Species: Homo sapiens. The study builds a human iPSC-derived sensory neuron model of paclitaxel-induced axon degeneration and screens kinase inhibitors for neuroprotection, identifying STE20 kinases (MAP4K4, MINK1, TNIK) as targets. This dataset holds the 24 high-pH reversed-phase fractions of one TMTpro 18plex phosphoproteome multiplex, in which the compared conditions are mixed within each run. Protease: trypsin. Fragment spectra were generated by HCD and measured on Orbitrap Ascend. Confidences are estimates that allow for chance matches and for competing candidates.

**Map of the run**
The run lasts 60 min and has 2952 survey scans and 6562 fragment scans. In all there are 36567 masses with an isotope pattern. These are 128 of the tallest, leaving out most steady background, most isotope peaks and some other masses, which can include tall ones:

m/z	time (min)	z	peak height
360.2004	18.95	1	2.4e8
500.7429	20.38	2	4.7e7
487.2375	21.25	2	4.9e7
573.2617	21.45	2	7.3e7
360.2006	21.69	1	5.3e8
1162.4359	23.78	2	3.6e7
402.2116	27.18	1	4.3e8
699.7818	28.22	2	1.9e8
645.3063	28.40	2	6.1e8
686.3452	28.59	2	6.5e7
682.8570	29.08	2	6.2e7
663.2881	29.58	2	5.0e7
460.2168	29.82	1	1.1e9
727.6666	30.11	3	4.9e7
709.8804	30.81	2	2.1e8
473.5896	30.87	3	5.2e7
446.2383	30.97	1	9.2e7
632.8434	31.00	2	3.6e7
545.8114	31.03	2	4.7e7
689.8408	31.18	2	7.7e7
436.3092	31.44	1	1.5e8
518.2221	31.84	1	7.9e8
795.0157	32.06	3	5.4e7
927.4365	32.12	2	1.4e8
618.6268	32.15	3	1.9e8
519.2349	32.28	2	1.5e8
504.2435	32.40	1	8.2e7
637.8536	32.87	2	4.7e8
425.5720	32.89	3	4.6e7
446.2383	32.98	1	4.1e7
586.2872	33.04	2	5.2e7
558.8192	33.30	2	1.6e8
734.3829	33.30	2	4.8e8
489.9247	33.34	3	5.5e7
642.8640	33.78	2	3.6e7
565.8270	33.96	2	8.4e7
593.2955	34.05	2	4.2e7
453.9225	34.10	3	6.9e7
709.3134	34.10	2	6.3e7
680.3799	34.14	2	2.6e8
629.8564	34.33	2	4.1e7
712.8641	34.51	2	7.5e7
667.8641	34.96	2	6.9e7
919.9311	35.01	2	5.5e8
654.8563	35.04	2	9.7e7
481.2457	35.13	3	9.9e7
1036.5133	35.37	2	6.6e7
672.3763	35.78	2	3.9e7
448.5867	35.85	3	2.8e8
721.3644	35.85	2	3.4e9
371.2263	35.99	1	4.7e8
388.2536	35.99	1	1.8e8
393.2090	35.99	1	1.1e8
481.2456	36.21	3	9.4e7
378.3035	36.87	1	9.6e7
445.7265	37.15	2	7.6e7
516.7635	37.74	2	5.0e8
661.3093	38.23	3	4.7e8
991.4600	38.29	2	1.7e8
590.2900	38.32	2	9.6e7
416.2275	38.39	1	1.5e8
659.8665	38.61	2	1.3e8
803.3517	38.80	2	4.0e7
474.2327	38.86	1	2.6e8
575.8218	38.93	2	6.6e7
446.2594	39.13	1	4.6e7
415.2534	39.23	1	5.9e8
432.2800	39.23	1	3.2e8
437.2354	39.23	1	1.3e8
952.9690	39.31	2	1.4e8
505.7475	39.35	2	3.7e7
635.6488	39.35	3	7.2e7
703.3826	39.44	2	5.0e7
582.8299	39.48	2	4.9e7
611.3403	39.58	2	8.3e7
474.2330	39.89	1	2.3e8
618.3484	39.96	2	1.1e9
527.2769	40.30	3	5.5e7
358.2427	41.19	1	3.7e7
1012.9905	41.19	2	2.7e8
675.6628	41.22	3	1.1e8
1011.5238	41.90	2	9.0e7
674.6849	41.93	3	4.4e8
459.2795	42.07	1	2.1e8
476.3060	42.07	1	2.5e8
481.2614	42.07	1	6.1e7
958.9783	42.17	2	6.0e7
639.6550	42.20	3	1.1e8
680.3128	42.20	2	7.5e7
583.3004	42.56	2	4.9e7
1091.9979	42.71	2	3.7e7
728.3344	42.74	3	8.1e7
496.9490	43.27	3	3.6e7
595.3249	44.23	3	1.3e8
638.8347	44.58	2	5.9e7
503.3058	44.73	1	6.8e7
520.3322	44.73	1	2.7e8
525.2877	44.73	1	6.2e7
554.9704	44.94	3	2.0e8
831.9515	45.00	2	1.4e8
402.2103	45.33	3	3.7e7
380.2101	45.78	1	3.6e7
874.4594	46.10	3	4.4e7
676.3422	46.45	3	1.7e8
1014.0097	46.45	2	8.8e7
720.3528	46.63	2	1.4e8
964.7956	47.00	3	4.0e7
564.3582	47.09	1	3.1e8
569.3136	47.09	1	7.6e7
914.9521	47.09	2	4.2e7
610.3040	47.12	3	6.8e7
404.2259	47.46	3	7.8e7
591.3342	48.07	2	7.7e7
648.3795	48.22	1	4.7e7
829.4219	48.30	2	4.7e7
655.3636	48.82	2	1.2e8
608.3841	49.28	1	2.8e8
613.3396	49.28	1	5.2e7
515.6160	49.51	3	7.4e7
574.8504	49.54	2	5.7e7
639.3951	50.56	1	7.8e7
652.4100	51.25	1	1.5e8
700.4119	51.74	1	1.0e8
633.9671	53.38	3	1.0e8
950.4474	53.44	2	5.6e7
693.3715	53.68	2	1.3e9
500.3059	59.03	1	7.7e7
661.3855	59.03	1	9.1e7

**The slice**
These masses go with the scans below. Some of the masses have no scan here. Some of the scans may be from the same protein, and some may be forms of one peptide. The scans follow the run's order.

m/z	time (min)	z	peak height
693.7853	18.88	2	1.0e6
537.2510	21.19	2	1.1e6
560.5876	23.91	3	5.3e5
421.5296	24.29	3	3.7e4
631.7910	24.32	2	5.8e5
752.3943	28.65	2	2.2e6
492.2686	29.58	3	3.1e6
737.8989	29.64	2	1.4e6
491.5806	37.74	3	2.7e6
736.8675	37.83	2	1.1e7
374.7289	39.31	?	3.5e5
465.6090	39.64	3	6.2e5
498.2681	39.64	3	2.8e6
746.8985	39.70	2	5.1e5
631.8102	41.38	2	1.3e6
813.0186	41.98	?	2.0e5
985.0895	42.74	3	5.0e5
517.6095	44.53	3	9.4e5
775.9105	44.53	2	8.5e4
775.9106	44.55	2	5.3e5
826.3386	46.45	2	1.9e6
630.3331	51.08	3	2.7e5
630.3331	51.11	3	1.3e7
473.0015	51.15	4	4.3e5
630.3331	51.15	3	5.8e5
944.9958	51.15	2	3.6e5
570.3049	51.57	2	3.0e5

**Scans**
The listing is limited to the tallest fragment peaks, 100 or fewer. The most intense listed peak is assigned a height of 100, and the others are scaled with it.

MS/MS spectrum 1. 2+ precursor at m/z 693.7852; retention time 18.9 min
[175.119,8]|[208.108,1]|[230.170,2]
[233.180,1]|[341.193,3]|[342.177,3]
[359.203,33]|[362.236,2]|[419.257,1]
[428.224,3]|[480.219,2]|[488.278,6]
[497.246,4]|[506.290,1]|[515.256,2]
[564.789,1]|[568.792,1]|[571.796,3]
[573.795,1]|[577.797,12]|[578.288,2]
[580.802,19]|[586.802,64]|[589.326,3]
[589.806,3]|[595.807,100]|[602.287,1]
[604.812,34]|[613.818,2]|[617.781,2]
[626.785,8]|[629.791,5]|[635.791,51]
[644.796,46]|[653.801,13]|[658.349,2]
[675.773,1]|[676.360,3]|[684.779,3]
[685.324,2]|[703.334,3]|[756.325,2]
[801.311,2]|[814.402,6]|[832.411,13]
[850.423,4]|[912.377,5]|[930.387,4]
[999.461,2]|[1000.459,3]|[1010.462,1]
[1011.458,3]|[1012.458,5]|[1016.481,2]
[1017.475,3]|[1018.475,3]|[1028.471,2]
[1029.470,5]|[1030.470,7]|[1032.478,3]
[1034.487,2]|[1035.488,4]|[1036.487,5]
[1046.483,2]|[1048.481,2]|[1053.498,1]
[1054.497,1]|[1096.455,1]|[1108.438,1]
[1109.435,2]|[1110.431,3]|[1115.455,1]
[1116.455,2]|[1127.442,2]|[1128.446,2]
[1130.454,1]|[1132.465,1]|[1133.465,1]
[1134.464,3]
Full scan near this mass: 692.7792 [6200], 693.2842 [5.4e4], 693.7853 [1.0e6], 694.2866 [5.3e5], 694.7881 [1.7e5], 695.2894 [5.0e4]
Top hit: (+304.21)-GGS(+79.97)TSSS(+79.97)PSR
Match confidence: strong
Labelled peaks:
ion	m/z
prec-H3PO4(2+)	644.796
y3	359.203
y1	175.119
b3-H3PO4	488.278
b7-H3PO4	930.387
y7-H3PO4	703.334
y4-H3PO4	428.224
b5-H3PO4	676.360
prec-H2O(2+)	684.779
b4-H3PO4	589.326
y3-NH3	342.177
y3-H2O	341.193
b5-H2O	756.325
y5-H3PO4	515.256
y7	801.311
b1	362.236
b2	419.257
y6-H3PO4	602.287

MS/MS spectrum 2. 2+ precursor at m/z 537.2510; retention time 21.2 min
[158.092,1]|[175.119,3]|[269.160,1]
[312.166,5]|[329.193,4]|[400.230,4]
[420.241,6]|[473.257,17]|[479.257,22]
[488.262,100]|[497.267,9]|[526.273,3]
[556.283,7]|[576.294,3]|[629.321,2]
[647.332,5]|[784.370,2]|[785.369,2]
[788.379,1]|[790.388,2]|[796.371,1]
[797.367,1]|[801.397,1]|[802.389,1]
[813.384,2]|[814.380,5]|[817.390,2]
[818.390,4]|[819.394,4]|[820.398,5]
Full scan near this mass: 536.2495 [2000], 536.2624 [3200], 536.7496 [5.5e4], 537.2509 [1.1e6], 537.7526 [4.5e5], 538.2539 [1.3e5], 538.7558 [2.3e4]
Top hit: (+304.21)-DSS(+79.97)APGR
Match confidence: moderate
Other candidates: (+304.21)-DS(+79.97)SAPGR [very weak]
The site of the modification is ambiguous.
Labelled peaks for the first candidate:
ion	m/z
prec-H3PO4(2+)	488.262
y6-H3PO4	556.283
b1	420.241
b4-H3PO4	647.332
y3-NH3	312.166
y3	329.193
y4	400.230
b3-H3PO4	576.294
y1	175.119
b6-H3PO4	801.397
y1-NH3	158.092

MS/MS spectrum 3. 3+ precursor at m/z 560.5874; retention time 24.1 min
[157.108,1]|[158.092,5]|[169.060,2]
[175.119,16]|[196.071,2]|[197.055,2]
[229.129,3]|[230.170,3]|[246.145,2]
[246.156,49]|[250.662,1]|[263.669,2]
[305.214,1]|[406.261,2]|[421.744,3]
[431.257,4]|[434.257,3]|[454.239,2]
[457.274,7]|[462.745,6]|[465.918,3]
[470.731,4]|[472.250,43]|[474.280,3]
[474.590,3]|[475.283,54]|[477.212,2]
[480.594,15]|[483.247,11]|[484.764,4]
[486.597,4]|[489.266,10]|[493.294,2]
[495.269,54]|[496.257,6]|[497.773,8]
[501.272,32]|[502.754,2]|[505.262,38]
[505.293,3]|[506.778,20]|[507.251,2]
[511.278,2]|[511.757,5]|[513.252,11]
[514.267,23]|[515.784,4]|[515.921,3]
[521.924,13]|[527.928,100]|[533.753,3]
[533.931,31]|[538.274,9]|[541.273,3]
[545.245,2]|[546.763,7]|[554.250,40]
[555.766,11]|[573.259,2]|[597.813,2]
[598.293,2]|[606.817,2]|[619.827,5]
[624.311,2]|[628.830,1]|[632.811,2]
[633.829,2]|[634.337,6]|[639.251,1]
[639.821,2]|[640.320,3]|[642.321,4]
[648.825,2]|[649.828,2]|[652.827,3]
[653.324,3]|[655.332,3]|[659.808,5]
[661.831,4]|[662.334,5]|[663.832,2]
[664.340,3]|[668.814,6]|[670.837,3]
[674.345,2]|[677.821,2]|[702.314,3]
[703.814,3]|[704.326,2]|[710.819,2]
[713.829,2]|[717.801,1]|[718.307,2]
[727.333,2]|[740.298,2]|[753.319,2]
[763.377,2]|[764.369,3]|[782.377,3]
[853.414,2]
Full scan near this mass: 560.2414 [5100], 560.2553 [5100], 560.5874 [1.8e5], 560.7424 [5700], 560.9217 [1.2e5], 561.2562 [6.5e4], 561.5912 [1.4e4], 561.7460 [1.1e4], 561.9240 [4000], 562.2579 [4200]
Top hit: (+304.21)-TS(+79.97)PGGRTS(+79.97)PEAR
Match confidence: very strong
Labelled peaks:
ion	m/z
prec-H3PO4(3+)	527.928
b2-H3PO4	475.283
y2	246.156
y4	472.250
y10(2+)	554.250
y10-H3PO4(2+)	505.262
y1	175.119
b8-H3PO4(2+)	555.766
b10-H3PO4(2+)	668.814
y1-NH3	158.092
a3	642.321
b6(2+)	470.731
y2-NH3	229.129
b6-H3PO4(2+)	421.744
y5-H3PO4	541.273
b1	406.261
b2	573.259
b11-H3PO4(2+)	704.326
b11(2+)	753.319
b10(2+) 13C	718.307
y4-H2O	454.239
y10-H2O(2+)	545.245
y8(2+)	477.212
b4	727.333
y6	740.298
intact tag	305.214
y1-H2O	157.108
b10(2+)	717.801
y5	639.251

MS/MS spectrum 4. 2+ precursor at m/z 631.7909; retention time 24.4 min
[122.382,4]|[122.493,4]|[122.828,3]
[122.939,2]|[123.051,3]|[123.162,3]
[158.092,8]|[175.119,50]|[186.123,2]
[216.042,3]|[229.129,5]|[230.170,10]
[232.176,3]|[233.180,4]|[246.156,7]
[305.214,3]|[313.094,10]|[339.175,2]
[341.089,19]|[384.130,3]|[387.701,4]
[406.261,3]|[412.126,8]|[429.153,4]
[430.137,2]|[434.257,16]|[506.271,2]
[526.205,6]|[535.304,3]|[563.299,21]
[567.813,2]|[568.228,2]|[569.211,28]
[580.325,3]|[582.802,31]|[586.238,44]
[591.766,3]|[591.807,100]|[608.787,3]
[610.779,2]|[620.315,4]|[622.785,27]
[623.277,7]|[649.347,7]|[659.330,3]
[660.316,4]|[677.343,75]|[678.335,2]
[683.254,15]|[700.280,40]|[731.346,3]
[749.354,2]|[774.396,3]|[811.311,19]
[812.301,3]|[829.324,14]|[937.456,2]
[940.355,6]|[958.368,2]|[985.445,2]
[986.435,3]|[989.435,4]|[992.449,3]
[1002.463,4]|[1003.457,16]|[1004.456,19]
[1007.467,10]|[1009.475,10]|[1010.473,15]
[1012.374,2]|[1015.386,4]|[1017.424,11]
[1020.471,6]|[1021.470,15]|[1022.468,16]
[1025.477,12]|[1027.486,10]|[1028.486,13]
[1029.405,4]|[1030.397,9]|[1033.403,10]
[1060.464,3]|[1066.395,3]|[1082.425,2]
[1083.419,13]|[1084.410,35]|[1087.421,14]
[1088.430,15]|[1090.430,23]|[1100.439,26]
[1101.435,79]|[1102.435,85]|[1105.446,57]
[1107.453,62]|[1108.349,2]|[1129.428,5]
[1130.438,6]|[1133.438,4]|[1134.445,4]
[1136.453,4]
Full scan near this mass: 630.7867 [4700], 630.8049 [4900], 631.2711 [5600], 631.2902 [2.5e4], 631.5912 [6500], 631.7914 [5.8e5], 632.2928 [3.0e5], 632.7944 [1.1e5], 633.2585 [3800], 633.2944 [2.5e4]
Top hit: (+304.21)-EENPY(+79.97)AR
Match confidence: very strong
Labelled peaks:
ion	m/z
b3	677.343
y1	175.119
y4	586.238
y5	700.280
prec-H3PO4(2+)	582.802
y4-NH3	569.211
prec-H2O(2+)	622.785
b2	563.299
y6-H2O	811.311
b1	434.257
y5-NH3	683.254
y6	829.324
b5	1017.424
y1-NH3	158.092
PY(+79.97)A internal	412.126
a3	649.347
y2	246.156
prec-NH3(2+)	623.277
y2-NH3	229.129
a5	989.435
b3-NH3	660.316
b4	774.396
a2	535.304
b3-H2O	659.330
a1	406.261
imm Y(ph)	216.042
intact tag	305.214
y6-NH3	812.301
y4-H2O	568.228

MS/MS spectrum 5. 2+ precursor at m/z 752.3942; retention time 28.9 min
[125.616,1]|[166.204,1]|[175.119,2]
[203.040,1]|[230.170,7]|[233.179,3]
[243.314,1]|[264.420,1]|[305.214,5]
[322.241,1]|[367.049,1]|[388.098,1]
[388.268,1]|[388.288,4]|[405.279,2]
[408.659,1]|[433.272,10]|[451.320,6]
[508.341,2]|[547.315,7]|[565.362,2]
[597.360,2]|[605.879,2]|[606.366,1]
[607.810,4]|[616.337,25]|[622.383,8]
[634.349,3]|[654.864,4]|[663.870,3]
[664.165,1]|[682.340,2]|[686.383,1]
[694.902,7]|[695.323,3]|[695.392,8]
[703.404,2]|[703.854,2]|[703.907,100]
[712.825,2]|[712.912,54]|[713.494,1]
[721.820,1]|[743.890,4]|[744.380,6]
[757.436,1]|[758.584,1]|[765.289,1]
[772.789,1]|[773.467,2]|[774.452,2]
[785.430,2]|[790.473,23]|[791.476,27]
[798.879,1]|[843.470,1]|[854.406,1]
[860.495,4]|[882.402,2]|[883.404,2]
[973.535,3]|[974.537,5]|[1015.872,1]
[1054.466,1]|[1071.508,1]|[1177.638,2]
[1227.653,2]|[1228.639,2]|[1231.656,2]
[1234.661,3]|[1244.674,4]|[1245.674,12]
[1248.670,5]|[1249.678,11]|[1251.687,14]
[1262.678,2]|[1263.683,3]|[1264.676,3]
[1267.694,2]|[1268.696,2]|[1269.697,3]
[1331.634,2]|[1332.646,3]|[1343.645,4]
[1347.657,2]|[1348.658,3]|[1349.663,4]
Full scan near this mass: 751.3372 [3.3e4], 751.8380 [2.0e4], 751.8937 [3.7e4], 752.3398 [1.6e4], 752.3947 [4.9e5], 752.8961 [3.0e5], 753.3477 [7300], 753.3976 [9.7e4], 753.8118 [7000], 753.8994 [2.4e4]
Top hit: (+304.21)-QNS(+79.97)PAGNK(+304.21)
Match confidence: very strong
Labelled peaks:
ion	m/z
b3-H3PO4	616.337
y5	790.473
b1	433.272
y3	622.383
b2	547.315
y1	451.320
intact tag	305.214
y7-H3PO4	973.535
a1	405.279
y2	565.362
b5 13C	883.404
b5	882.402
prec-H3PO4(2+)	703.404
a5	854.406
y7	1071.508

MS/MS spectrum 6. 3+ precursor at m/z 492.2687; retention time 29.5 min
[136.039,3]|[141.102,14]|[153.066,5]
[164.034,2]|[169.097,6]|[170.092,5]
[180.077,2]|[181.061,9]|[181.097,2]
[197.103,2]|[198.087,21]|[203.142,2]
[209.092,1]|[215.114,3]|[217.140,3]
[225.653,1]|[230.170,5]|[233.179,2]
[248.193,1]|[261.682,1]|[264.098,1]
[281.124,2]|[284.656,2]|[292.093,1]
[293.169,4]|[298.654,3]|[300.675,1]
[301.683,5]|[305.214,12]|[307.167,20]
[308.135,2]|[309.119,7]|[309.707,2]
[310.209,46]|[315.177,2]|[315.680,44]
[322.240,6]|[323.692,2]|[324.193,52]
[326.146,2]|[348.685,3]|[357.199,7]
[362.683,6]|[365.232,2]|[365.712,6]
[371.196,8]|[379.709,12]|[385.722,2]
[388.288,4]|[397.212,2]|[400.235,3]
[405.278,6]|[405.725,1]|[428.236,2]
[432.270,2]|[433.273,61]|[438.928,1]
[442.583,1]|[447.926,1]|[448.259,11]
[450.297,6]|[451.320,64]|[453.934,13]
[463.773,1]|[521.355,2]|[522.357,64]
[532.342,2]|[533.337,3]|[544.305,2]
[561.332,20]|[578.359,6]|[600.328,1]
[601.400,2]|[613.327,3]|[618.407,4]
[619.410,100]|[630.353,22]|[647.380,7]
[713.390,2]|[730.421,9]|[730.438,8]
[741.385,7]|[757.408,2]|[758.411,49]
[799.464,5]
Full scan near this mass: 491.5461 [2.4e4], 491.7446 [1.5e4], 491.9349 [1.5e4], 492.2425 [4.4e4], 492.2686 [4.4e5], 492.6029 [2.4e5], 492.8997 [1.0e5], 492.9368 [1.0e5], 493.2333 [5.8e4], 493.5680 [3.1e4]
Top hit: (+304.21)-QQS(+79.97)QPAK(+304.21)
Match confidence: very strong
Labelled peaks:
ion	m/z
y3	619.410
y1	451.320
y2	522.357
b1	433.273
b4-H3PO4	758.411
y3(2+)	310.209
b3-H3PO4	630.353
b2	561.332
PA-CO internal	141.102
intact tag	305.214
y4-NH3	730.438
a1	405.278
PA internal	169.097
a2	533.337
b2-NH3	544.305
y3-H2O	601.400
y2(2+)	261.682

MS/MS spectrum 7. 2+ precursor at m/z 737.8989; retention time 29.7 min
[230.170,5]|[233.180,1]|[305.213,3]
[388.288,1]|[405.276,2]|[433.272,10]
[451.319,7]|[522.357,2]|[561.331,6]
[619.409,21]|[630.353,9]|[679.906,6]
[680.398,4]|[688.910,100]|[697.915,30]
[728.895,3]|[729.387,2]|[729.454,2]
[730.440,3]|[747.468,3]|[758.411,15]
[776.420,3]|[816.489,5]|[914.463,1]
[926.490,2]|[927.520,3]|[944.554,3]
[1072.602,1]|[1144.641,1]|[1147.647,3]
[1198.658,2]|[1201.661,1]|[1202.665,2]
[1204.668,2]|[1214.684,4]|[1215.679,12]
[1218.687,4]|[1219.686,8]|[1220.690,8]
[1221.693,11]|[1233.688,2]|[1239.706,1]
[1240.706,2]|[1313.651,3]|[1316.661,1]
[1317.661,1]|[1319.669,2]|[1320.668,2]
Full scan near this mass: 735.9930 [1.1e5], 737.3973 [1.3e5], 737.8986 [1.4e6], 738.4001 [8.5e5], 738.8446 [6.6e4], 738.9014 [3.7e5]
Same neutral mass as scan 6, at another charge and at about the same time. Recurring here: scan 6's b1, b2, y1, y2 and y3.
Top hit: (+304.21)-QQS(+79.97)QPAK(+304.21)
Match confidence: very strong
Labelled peaks:
ion	m/z
prec-H3PO4(2+)	688.910
y3	619.409
b4-H3PO4	758.411
b1	433.272
b3-H3PO4	630.353
y1	451.319
b2	561.331
y5-H3PO4	816.489
y4	747.468
y6-H3PO4	944.554
y4-NH3	730.440
prec-H2O(2+)	728.895
intact tag	305.213
y4-H2O	729.454
prec-NH3(2+)	729.387
a1	405.276
y2	522.357
y5	914.463

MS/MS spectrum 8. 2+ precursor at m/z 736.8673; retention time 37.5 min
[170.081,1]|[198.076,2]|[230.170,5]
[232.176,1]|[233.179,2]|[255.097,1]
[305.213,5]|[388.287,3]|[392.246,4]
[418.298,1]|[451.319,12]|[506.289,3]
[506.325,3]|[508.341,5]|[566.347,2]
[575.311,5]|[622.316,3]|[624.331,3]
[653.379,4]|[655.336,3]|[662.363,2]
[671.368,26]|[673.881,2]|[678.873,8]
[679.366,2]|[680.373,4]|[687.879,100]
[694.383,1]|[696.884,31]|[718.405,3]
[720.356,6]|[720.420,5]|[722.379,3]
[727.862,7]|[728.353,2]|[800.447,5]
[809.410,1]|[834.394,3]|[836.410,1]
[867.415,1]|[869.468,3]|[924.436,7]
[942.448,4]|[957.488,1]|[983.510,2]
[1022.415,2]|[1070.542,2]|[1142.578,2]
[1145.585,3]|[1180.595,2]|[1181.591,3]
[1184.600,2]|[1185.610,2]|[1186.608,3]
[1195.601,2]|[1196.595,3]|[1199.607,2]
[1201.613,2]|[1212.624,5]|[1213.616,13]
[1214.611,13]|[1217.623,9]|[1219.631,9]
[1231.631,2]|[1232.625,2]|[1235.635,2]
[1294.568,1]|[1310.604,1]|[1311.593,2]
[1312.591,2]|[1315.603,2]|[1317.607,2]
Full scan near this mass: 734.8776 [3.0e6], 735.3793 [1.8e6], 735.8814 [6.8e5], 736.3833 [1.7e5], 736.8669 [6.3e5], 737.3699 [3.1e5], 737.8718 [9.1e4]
Top hit: (+304.21)-SNS(+79.97)FSDK(+304.21)
Match confidence: very strong
Labelled peaks:
ion	m/z
prec-H3PO4(2+)	687.879
y1	451.319
b6-H3PO4	924.436
prec-H2O(2+)	727.862
b3-H3PO4	575.311
intact tag	305.213
y4	800.447
y3	653.379
b1	392.246
b4-H3PO4	722.379
b2	506.289
y5-H3PO4	869.468
y2	566.347
b6	1022.415
prec-NH3(2+)	728.353
y6-H3PO4	983.510
b5-H3PO4	809.410

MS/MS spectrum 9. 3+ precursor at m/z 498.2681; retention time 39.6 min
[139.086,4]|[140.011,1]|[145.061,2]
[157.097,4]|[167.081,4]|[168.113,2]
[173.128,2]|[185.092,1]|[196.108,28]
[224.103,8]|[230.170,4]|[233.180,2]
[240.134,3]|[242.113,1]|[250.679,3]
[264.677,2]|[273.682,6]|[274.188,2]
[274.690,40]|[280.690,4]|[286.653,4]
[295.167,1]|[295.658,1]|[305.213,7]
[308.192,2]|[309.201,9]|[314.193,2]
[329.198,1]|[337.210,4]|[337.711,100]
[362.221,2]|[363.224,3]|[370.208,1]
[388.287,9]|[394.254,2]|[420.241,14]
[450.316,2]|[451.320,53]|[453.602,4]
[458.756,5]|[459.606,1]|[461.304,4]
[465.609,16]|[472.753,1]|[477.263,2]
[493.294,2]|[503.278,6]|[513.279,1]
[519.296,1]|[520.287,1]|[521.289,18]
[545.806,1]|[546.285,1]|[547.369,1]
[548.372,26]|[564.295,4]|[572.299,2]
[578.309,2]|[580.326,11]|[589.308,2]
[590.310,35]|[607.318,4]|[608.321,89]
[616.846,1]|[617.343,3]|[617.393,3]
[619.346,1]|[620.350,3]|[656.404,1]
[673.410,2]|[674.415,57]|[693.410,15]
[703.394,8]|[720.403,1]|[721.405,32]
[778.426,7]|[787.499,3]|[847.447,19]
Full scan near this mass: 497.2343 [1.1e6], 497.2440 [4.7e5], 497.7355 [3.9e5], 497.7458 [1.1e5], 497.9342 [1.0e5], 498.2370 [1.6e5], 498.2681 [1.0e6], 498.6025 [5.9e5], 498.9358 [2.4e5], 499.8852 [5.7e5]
Top hit: (+304.21)-DTSLGS(+79.97)PK(+304.21)
Match confidence: very strong
Labelled peaks:
ion	m/z
y4-H3PO4(2+)	337.711
b3	608.321
y4-H3PO4	674.415
y1	451.320
y2(2+)	274.690
b3-H2O	590.310
b4	721.405
y2	548.372
b6-H3PO4	847.447
b2	521.289
prec-H3PO4(3+)	465.609
a4	693.410
b1	420.241
a3	580.326
y3-H3PO4(2+)	309.201
b4-H2O	703.394
intact tag	305.213
b5	778.426
b2-H2O	503.278
y3-H3PO4	617.393
y5-H3PO4	787.499
a2	493.294
y5-H3PO4(2+)	394.254

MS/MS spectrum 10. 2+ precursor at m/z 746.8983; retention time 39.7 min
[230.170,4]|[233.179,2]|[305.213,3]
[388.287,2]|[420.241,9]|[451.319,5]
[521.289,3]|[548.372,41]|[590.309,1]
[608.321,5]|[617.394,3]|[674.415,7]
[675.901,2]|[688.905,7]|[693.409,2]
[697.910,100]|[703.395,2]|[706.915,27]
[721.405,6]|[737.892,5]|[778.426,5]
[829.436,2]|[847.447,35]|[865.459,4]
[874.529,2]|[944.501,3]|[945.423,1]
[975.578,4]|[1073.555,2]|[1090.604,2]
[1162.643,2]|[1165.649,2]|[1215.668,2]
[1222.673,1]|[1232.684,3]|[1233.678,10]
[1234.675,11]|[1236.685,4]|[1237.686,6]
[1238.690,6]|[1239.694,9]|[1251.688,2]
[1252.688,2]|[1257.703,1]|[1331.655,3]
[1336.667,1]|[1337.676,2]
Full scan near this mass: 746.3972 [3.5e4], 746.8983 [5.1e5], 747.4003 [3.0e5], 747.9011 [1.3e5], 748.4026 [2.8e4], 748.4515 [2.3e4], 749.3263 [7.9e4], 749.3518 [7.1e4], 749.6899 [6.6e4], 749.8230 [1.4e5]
The same neutral mass as scan 9, in a different charge state and at about the same time. The peaks in common include that scan's b1, b2, b3, b4, b5, y1 and y2.
Top hit: (+304.21)-DTSLGS(+79.97)PK(+304.21)
Match confidence: very strong
Labelled peaks:
ion	m/z
prec-H3PO4(2+)	697.910
y2	548.372
b6-H3PO4	847.447
b1	420.241
y4-H3PO4	674.415
b4	721.405
b5	778.426
b3	608.321
y1	451.319
prec-H2O(2+)	737.892
y7-H3PO4	975.578
intact tag	305.213
b7-H3PO4	944.501
b2	521.289
y3-H3PO4	617.394
a4	693.409
y6-H3PO4	874.529
b4-H2O	703.395
y7	1073.555
b3-H2O	590.309
b6	945.423

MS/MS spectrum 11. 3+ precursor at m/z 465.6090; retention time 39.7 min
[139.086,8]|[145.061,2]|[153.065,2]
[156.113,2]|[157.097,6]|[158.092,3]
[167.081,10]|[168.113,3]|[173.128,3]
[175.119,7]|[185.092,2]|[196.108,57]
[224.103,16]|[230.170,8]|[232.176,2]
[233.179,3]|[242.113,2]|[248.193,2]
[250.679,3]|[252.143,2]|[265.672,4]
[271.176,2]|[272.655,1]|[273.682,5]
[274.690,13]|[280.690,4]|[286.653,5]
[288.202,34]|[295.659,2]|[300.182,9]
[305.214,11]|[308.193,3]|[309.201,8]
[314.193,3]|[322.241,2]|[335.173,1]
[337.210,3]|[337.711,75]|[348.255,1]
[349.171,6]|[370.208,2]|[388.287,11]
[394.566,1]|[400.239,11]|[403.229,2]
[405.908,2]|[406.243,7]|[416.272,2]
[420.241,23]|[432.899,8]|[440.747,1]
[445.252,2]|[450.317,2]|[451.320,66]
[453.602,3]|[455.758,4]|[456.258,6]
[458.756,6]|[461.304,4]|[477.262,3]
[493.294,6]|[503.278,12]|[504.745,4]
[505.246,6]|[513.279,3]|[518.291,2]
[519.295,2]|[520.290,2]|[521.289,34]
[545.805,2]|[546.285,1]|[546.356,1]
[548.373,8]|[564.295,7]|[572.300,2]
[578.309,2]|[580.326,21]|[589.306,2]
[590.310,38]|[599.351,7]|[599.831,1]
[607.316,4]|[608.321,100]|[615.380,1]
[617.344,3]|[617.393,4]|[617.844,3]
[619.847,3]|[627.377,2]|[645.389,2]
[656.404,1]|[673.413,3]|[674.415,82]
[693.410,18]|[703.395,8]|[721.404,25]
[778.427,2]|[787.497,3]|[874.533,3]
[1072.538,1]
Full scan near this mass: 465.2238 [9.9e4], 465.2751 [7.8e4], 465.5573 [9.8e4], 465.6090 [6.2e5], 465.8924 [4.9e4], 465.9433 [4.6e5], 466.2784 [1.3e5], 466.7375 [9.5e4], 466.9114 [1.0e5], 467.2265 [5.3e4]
Relative to scan 10, the neutral mass is about 97.98 Da lighter. Shared peaks include scan 10's b1, b2, b3, b4, b5, y1 and y2.
Top hit: (+304.21)-DTSLGS(-18.01)PK(+304.21)
Match confidence: strong
Labelled peaks:
ion	m/z
b3	608.321
y4	674.415
y4(2+)	337.711
y1	451.320
b3-H2O	590.310
b2	521.289
b4	721.404
b1	420.241
a3	580.326
a4	693.410
GS(-18.01)P internal	224.103
y2(2+)	274.690
b2-H2O	503.278
intact tag	305.214
S(-18.01)P internal	167.081
y2	548.373
b4-H2O	703.395
S(-18.01)P-CO internal	139.086
y3(2+)	309.201
a2	493.294
y3	617.393
y6	874.533
y5	787.497
b5	778.427
y4-H2O	656.404

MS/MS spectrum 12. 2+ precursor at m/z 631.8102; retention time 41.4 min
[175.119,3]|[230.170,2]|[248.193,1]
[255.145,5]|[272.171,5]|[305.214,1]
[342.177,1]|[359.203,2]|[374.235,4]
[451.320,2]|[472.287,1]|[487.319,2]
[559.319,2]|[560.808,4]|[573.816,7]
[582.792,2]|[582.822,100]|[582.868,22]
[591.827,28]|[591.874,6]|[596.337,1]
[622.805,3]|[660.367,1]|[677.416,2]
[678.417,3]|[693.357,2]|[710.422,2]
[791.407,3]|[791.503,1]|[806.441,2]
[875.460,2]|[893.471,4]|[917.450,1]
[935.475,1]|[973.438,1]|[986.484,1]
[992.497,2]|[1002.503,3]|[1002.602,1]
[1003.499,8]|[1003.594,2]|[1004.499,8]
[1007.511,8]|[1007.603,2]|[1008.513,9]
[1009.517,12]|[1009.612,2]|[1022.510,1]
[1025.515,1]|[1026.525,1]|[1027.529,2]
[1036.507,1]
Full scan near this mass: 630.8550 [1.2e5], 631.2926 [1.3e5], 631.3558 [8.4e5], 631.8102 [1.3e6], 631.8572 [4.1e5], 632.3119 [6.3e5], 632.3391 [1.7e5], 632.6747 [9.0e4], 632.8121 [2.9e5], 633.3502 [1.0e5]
Top hit: (+304.21)-S(+79.97)MTSLSPR
Match confidence: very strong
Labelled peaks:
ion	m/z
prec-H3PO4(2+)	582.822
y2	272.171
y2-NH3	255.145
b6-H3PO4	893.471
y7	791.407
y1	175.119
prec-H2O(2+)	622.805
y3	359.203
b5-H3PO4	806.441
y5	559.319
b4-H3PO4	693.357
y3-NH3	342.177
intact tag	305.214
y6	660.367
b6-H2O	973.438
y4	472.287

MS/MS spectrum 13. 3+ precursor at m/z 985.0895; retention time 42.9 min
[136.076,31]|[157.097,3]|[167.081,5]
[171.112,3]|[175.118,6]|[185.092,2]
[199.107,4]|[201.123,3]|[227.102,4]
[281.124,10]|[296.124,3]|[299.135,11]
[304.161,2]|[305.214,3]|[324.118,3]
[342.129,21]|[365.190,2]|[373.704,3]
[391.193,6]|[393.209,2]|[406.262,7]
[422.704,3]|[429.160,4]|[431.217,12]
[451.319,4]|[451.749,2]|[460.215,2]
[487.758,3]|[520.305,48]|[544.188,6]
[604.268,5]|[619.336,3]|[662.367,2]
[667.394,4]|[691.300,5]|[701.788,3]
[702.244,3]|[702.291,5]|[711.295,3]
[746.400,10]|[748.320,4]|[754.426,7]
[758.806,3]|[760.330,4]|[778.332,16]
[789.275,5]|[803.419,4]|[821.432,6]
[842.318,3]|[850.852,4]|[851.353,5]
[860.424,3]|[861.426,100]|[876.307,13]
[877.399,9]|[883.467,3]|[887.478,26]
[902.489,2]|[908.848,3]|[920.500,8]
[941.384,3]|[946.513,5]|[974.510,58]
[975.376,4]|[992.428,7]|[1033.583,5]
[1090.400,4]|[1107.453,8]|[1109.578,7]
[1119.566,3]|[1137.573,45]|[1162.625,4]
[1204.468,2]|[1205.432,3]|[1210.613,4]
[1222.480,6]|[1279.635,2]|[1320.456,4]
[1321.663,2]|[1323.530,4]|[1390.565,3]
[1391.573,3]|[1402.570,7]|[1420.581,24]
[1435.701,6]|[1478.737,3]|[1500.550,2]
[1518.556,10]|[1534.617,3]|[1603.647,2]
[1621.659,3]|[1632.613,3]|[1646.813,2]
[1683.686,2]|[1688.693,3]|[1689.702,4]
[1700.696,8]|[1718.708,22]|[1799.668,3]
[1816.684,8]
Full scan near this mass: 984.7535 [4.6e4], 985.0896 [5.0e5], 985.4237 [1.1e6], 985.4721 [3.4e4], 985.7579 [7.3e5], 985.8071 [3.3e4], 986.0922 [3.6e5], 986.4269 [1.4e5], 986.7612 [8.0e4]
Top hit: (+304.21)-TNPEDIYPSNPTDDDVSSGSS(+79.97)SER
Match confidence: moderate
Other candidates: (+304.21)-TNPEDIYPSNPTDDDVSSGS(+79.97)SSER [very weak]
The site of the modification is ambiguous.
Labelled peaks for the first candidate:
ion	m/z
b5	861.426
b6	974.510
b2	520.305
b7	1137.573
imm Y	136.076
y14-H3PO4	1420.581
y17-H3PO4	1718.708
PED internal	342.129
y8-H3PO4	778.332
y8	876.307
PSN internal	299.135
PSN-H2O internal	281.124
y14	1518.556
b4	746.400
y9-H3PO4	877.399
y17	1816.684
y11-H3PO4	1107.453
b1	406.262
a7	1109.578
y10-H3PO4	992.428
y12-H3PO4	1222.480
y3	391.193
PTDDD internal	544.188
y1	175.118
b10	1435.701
y7	789.275
y7-H3PO4	691.300
PS-H2O internal	167.081
y6-H3PO4	604.268
a6	946.513
PT internal	199.107
y10	1090.400
y9	975.376
PTDD internal	429.160
y13-H3PO4	1323.530
y12	1320.456
PE internal	227.102
y6	702.244
y15	1632.613
y17(2+)	908.848
y11	1205.432
y16-H3PO4	1621.659
y18-H3PO4(2+)	941.384
intact tag	305.214
PED-H2O internal	324.118
PT-CO internal	171.112
y15-H3PO4	1534.617
y17-NH3	1799.668
PS-CO internal	157.097
b7-H2O	1119.566
y14-H2O	1500.550
PS internal	185.092
b9	1321.663
y2	304.161
y4-H3PO4	460.215

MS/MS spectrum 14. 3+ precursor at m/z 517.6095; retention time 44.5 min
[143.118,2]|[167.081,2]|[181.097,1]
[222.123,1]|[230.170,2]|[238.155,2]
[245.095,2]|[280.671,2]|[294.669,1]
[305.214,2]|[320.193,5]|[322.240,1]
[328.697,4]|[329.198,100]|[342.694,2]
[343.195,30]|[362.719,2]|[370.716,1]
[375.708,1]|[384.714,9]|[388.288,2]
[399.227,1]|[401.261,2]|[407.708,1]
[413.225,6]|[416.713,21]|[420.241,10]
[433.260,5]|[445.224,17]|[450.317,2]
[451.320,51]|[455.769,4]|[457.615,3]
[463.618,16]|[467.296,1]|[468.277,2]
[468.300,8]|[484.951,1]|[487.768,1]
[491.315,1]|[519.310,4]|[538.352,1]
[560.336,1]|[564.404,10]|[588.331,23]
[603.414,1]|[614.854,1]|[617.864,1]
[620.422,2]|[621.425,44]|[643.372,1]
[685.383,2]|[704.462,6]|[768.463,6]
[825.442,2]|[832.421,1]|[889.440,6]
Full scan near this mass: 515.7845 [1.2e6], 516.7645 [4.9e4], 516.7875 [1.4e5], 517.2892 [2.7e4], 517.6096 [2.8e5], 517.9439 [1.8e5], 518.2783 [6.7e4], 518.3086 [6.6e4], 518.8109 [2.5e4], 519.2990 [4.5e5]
Top hit: (+304.21)-DVS(+79.97)PM(+15.99)GLK(+304.21)
Match confidence: very strong
Labelled peaks:
ion	m/z
y1	451.320
y3	621.425
b3-H3PO4	588.331
b1	420.241
y2	564.404
y4-CH4SO	704.462
b6-H3PO4	889.440
y4	768.463
y5(2+)	433.260
b2	519.310
intact tag	305.214
y5-CH4SO(2+)	401.261
b4-H3PO4	685.383
prec-H3PO4(3+)	484.951
b5-H3PO4	832.421
a2	491.315
y3-H2O	603.414

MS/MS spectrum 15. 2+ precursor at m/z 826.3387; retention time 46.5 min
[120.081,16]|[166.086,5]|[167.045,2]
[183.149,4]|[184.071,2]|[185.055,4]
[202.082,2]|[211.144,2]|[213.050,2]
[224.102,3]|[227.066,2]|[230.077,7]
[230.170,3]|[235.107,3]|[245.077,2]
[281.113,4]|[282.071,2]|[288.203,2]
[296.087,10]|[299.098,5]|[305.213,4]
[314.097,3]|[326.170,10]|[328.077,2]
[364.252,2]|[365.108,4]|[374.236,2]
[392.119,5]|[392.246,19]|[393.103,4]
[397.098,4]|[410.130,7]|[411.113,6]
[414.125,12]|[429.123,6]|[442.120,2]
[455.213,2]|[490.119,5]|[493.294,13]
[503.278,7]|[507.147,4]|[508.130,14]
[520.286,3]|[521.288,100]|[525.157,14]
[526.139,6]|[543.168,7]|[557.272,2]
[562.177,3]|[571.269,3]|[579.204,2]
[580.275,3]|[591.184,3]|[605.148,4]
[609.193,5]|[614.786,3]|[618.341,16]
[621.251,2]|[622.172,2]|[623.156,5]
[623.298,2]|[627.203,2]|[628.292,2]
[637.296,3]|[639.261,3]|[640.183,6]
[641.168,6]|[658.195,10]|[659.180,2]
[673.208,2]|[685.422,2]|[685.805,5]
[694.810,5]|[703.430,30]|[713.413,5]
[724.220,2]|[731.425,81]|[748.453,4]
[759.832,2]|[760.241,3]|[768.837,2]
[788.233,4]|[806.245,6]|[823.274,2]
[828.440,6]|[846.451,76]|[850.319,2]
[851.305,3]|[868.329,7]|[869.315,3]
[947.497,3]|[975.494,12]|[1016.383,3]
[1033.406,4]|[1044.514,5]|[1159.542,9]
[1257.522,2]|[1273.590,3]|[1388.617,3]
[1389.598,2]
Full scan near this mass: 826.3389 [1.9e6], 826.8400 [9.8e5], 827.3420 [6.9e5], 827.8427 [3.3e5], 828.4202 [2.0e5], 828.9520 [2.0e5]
Top hit: (+304.21)-SEPLDES(+79.97)DNDF
Match confidence: very strong
Labelled peaks:
ion	m/z
b2	521.288
b4	731.425
b5	846.451
a4	703.430
b1	392.246
b3	618.341
imm F	120.081
LDES(+79.97) internal	525.157
a2	493.294
b6	975.494
PLD internal	326.170
b8-H3PO4	1159.542
b2-H2O	503.278
DN internal	230.077
b5-H2O	828.440
b7-H3PO4	1044.514
y1	166.086
b4-H2O	713.413
y2	281.113
y9-H3PO4	1033.406
PL-CO internal	183.149
intact tag	305.213
b9-H3PO4	1273.590
a6	947.497
b10-H3PO4	1388.617
y7-H3PO4	823.274
DN-CO internal	202.082
DE internal	245.077
a1	364.252
y5-H3PO4	579.204
DE-H2O internal	227.066
EPLD internal	455.213
PL internal	211.144
b8	1257.522

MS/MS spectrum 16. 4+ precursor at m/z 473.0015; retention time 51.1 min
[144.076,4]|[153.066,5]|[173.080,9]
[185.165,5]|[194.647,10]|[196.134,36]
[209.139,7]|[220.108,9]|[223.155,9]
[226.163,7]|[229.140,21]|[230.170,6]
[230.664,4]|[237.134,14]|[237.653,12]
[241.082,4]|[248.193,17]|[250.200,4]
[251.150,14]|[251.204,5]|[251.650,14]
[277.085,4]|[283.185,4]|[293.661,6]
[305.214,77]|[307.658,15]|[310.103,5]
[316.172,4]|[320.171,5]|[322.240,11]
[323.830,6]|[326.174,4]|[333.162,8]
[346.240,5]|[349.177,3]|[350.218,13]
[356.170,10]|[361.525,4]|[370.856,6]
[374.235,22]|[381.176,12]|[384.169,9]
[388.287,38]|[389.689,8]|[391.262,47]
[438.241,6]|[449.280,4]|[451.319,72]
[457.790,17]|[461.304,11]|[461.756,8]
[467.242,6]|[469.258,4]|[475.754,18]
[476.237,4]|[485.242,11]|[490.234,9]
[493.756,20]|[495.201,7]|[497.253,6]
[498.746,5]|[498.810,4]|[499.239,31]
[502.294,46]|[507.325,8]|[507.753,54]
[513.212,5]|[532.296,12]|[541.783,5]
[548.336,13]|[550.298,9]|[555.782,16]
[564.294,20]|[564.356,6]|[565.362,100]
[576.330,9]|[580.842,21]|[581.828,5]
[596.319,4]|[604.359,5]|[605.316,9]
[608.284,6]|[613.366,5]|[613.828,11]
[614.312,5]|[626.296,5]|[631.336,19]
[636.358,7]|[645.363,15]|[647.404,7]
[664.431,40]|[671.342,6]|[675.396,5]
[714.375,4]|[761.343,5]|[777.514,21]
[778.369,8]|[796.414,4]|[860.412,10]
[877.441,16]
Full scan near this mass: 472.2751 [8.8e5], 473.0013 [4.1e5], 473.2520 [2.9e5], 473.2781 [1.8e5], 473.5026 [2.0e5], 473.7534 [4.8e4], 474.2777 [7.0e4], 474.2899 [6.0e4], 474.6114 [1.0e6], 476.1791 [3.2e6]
Top hit: (+304.21)-S(+79.97)QEM(+15.99)VHLVNK(+304.21)
Match confidence: very strong
Labelled peaks:
ion	m/z
y2	565.362
intact tag	305.214
y1	451.319
b6-H3PO4(2+)	507.753
b2-H3PO4	502.294
y3	664.431
y7(2+)	580.842
y4	777.514
b7-H3PO4(2+)	564.294
b3-H3PO4	631.336
y5(2+)	457.790
b5-H3PO4	877.441
y8(2+)	645.363
y2-NH3	548.336
VHL internal	350.218
b8-H3PO4(2+)	613.828
M(+15.99)VH internal	384.169
b4-H3PO4	778.369
y6(2+)	507.325
y3-NH3	647.404
y8-H2O(2+)	636.358
y1(2+)	226.163
M(+15.99)VHL internal	497.253
y8-CH4SO(2+)	613.366
EM(+15.99)VH internal	513.212
y5-NH3(2+)	449.280
y6-NH3(2+)	498.810
y2(2+)	283.185

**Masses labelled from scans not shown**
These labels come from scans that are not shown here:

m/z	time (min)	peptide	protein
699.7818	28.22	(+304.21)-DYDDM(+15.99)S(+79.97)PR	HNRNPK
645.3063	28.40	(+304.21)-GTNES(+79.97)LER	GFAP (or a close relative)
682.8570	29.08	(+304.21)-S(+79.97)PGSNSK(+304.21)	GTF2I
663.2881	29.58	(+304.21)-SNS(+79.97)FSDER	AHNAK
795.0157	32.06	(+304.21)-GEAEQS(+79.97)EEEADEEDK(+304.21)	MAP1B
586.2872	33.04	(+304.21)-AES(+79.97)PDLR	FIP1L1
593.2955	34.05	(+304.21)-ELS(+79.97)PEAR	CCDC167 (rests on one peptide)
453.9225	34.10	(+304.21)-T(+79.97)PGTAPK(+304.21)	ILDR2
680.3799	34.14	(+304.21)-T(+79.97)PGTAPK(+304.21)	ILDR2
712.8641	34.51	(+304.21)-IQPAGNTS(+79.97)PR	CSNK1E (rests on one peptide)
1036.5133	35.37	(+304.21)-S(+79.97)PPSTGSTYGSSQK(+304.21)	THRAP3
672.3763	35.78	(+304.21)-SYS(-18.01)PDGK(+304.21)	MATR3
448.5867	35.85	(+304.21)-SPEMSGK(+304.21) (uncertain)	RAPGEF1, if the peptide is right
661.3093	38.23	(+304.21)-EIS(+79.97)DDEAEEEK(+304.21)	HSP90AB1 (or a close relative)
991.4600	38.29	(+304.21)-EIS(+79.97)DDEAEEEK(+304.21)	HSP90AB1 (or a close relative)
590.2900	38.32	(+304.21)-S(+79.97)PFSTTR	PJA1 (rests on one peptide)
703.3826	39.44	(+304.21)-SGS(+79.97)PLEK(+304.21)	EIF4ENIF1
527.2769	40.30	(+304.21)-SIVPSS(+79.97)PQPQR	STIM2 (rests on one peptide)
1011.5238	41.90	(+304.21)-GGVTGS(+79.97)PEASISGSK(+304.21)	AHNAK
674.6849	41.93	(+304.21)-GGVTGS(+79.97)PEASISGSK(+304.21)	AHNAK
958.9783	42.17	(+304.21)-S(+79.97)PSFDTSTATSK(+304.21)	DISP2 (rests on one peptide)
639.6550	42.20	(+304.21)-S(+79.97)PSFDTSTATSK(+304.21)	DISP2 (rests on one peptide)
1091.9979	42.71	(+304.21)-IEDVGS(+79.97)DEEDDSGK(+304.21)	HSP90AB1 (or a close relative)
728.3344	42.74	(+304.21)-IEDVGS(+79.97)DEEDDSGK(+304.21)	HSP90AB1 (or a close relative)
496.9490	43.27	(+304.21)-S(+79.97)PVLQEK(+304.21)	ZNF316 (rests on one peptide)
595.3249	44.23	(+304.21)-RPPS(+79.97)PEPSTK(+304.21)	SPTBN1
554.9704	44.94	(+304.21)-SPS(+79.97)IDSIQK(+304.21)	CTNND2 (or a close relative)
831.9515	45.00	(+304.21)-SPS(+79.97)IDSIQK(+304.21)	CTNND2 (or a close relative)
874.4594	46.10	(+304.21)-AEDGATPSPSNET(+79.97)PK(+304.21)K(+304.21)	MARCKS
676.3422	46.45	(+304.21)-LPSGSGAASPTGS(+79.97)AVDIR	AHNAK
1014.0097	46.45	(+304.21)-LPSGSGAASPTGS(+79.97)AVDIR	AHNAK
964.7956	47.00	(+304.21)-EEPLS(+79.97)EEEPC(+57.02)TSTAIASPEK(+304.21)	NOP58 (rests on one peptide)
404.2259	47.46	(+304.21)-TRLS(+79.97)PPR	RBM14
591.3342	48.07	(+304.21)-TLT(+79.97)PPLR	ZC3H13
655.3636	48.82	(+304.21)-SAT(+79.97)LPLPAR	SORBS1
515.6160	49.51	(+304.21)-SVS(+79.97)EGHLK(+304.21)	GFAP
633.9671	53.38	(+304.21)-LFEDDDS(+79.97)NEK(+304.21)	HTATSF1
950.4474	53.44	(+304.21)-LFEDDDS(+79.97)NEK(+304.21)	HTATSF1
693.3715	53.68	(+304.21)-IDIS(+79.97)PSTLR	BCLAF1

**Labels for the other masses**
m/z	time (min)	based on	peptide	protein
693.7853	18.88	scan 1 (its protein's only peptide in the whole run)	(+304.21)-GGS(+79.97)TSSS(+79.97)PSR	LBR (rests on one peptide)
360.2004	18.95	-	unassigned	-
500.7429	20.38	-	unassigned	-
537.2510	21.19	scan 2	(+304.21)-DSS(+79.97)APGR (site uncertain)	DEPDC5
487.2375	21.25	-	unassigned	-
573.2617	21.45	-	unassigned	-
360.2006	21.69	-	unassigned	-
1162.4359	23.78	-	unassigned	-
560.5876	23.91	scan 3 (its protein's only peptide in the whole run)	(+304.21)-TS(+79.97)PGGRTS(+79.97)PEAR	BICD2 (rests on one peptide)
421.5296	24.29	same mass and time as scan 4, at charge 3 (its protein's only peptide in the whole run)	(+304.21)-EENPY(+79.97)AR	PTTG1IP (rests on one peptide)
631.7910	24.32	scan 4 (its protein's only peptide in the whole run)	(+304.21)-EENPY(+79.97)AR	PTTG1IP (rests on one peptide)
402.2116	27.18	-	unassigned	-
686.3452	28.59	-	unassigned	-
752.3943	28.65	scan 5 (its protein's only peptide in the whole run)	(+304.21)-QNS(+79.97)PAGNK(+304.21)	ATXN2 (rests on one peptide)
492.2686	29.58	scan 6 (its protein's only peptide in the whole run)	(+304.21)-QQS(+79.97)QPAK(+304.21)	SATB2 (rests on one peptide)
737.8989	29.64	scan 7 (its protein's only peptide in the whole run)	(+304.21)-QQS(+79.97)QPAK(+304.21)	SATB2 (rests on one peptide)
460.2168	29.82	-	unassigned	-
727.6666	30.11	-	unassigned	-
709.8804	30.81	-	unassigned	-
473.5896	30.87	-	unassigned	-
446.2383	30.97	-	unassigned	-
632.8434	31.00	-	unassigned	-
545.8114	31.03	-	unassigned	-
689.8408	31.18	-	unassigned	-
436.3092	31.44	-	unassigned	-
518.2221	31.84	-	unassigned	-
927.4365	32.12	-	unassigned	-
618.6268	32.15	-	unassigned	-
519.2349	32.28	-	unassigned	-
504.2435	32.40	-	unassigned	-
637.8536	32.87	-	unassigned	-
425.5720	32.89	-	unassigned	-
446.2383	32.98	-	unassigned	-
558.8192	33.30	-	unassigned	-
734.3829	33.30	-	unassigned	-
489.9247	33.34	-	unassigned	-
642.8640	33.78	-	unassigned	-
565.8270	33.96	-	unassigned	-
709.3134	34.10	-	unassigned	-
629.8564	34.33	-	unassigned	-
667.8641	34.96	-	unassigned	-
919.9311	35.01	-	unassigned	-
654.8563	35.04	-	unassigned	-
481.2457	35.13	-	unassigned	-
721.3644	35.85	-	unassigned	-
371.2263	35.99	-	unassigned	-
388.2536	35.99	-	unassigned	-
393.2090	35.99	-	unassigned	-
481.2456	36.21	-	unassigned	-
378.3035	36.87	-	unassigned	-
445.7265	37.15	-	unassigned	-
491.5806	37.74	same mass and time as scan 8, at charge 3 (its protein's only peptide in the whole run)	(+304.21)-SNS(+79.97)FSDK(+304.21)	DYNC2I1 (rests on one peptide)
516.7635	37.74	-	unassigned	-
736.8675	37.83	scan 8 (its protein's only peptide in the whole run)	(+304.21)-SNS(+79.97)FSDK(+304.21)	DYNC2I1 (rests on one peptide)
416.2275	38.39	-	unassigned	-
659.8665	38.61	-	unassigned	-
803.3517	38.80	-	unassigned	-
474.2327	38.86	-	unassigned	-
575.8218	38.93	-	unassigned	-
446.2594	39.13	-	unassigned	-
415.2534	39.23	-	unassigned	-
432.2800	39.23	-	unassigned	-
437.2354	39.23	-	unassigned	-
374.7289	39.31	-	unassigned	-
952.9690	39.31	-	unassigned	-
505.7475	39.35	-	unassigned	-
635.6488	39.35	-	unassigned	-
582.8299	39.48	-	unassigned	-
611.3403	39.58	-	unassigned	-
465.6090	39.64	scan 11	(+304.21)-DTSLGS(-18.01)PK(+304.21)	DEPDC5
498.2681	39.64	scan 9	(+304.21)-DTSLGS(+79.97)PK(+304.21)	DEPDC5
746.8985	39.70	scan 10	(+304.21)-DTSLGS(+79.97)PK(+304.21)	DEPDC5
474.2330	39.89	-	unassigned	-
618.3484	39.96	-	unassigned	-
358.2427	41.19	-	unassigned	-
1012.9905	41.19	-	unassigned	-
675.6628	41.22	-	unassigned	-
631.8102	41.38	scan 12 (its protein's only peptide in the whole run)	(+304.21)-S(+79.97)MTSLSPR	WWC1 (rests on one peptide)
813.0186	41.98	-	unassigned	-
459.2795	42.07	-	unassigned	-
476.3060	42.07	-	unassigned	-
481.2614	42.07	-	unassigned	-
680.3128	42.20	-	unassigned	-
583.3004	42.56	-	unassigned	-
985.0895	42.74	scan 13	(+304.21)-TNPEDIYPSNPTDDDVSSGSS(+79.97)SER (site uncertain)	CD44
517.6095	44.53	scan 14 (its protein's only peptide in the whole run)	(+304.21)-DVS(+79.97)PM(+15.99)GLK(+304.21)	CACNG4 (rests on one peptide)
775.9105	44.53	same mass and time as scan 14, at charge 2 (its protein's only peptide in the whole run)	(+304.21)-DVS(+79.97)PM(+15.99)GLK(+304.21)	CACNG4 (rests on one peptide)
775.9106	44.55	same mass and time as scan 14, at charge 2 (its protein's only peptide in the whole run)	(+304.21)-DVS(+79.97)PM(+15.99)GLK(+304.21)	CACNG4 (rests on one peptide)
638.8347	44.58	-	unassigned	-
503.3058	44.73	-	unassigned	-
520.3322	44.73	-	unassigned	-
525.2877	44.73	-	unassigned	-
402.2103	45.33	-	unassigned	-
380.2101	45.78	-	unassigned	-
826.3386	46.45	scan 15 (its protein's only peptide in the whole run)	(+304.21)-SEPLDES(+79.97)DNDF	CLUAP1 (rests on one peptide)
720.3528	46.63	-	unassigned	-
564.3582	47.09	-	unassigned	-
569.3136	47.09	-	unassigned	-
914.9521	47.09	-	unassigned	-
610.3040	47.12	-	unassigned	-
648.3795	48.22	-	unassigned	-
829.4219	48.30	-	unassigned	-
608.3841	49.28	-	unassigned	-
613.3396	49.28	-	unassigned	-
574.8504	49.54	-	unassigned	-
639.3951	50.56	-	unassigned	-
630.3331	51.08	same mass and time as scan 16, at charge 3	(+304.21)-S(+79.97)QEM(+15.99)VHLVNK(+304.21)	CD44
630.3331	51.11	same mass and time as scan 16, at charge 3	(+304.21)-S(+79.97)QEM(+15.99)VHLVNK(+304.21)	CD44
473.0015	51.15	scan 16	(+304.21)-S(+79.97)QEM(+15.99)VHLVNK(+304.21)	CD44
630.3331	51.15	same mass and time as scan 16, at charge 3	(+304.21)-S(+79.97)QEM(+15.99)VHLVNK(+304.21)	CD44
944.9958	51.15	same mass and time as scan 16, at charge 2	(+304.21)-S(+79.97)QEM(+15.99)VHLVNK(+304.21)	CD44
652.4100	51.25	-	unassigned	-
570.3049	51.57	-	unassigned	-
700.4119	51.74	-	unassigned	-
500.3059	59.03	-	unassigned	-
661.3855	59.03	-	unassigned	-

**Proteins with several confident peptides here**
- Scans 2, 9, 10 and 11: 2 peptides of GATOR1 complex protein DEPDC5 (DEPDC5, O75140). These scans cover residues 440-447 and 568-574 of its 1603 residues.
- Scans 13 and 16: 2 peptides of CD44 antigen (CD44, P16070). These scans cover residues 163-186 and 706-715 of its 742 residues.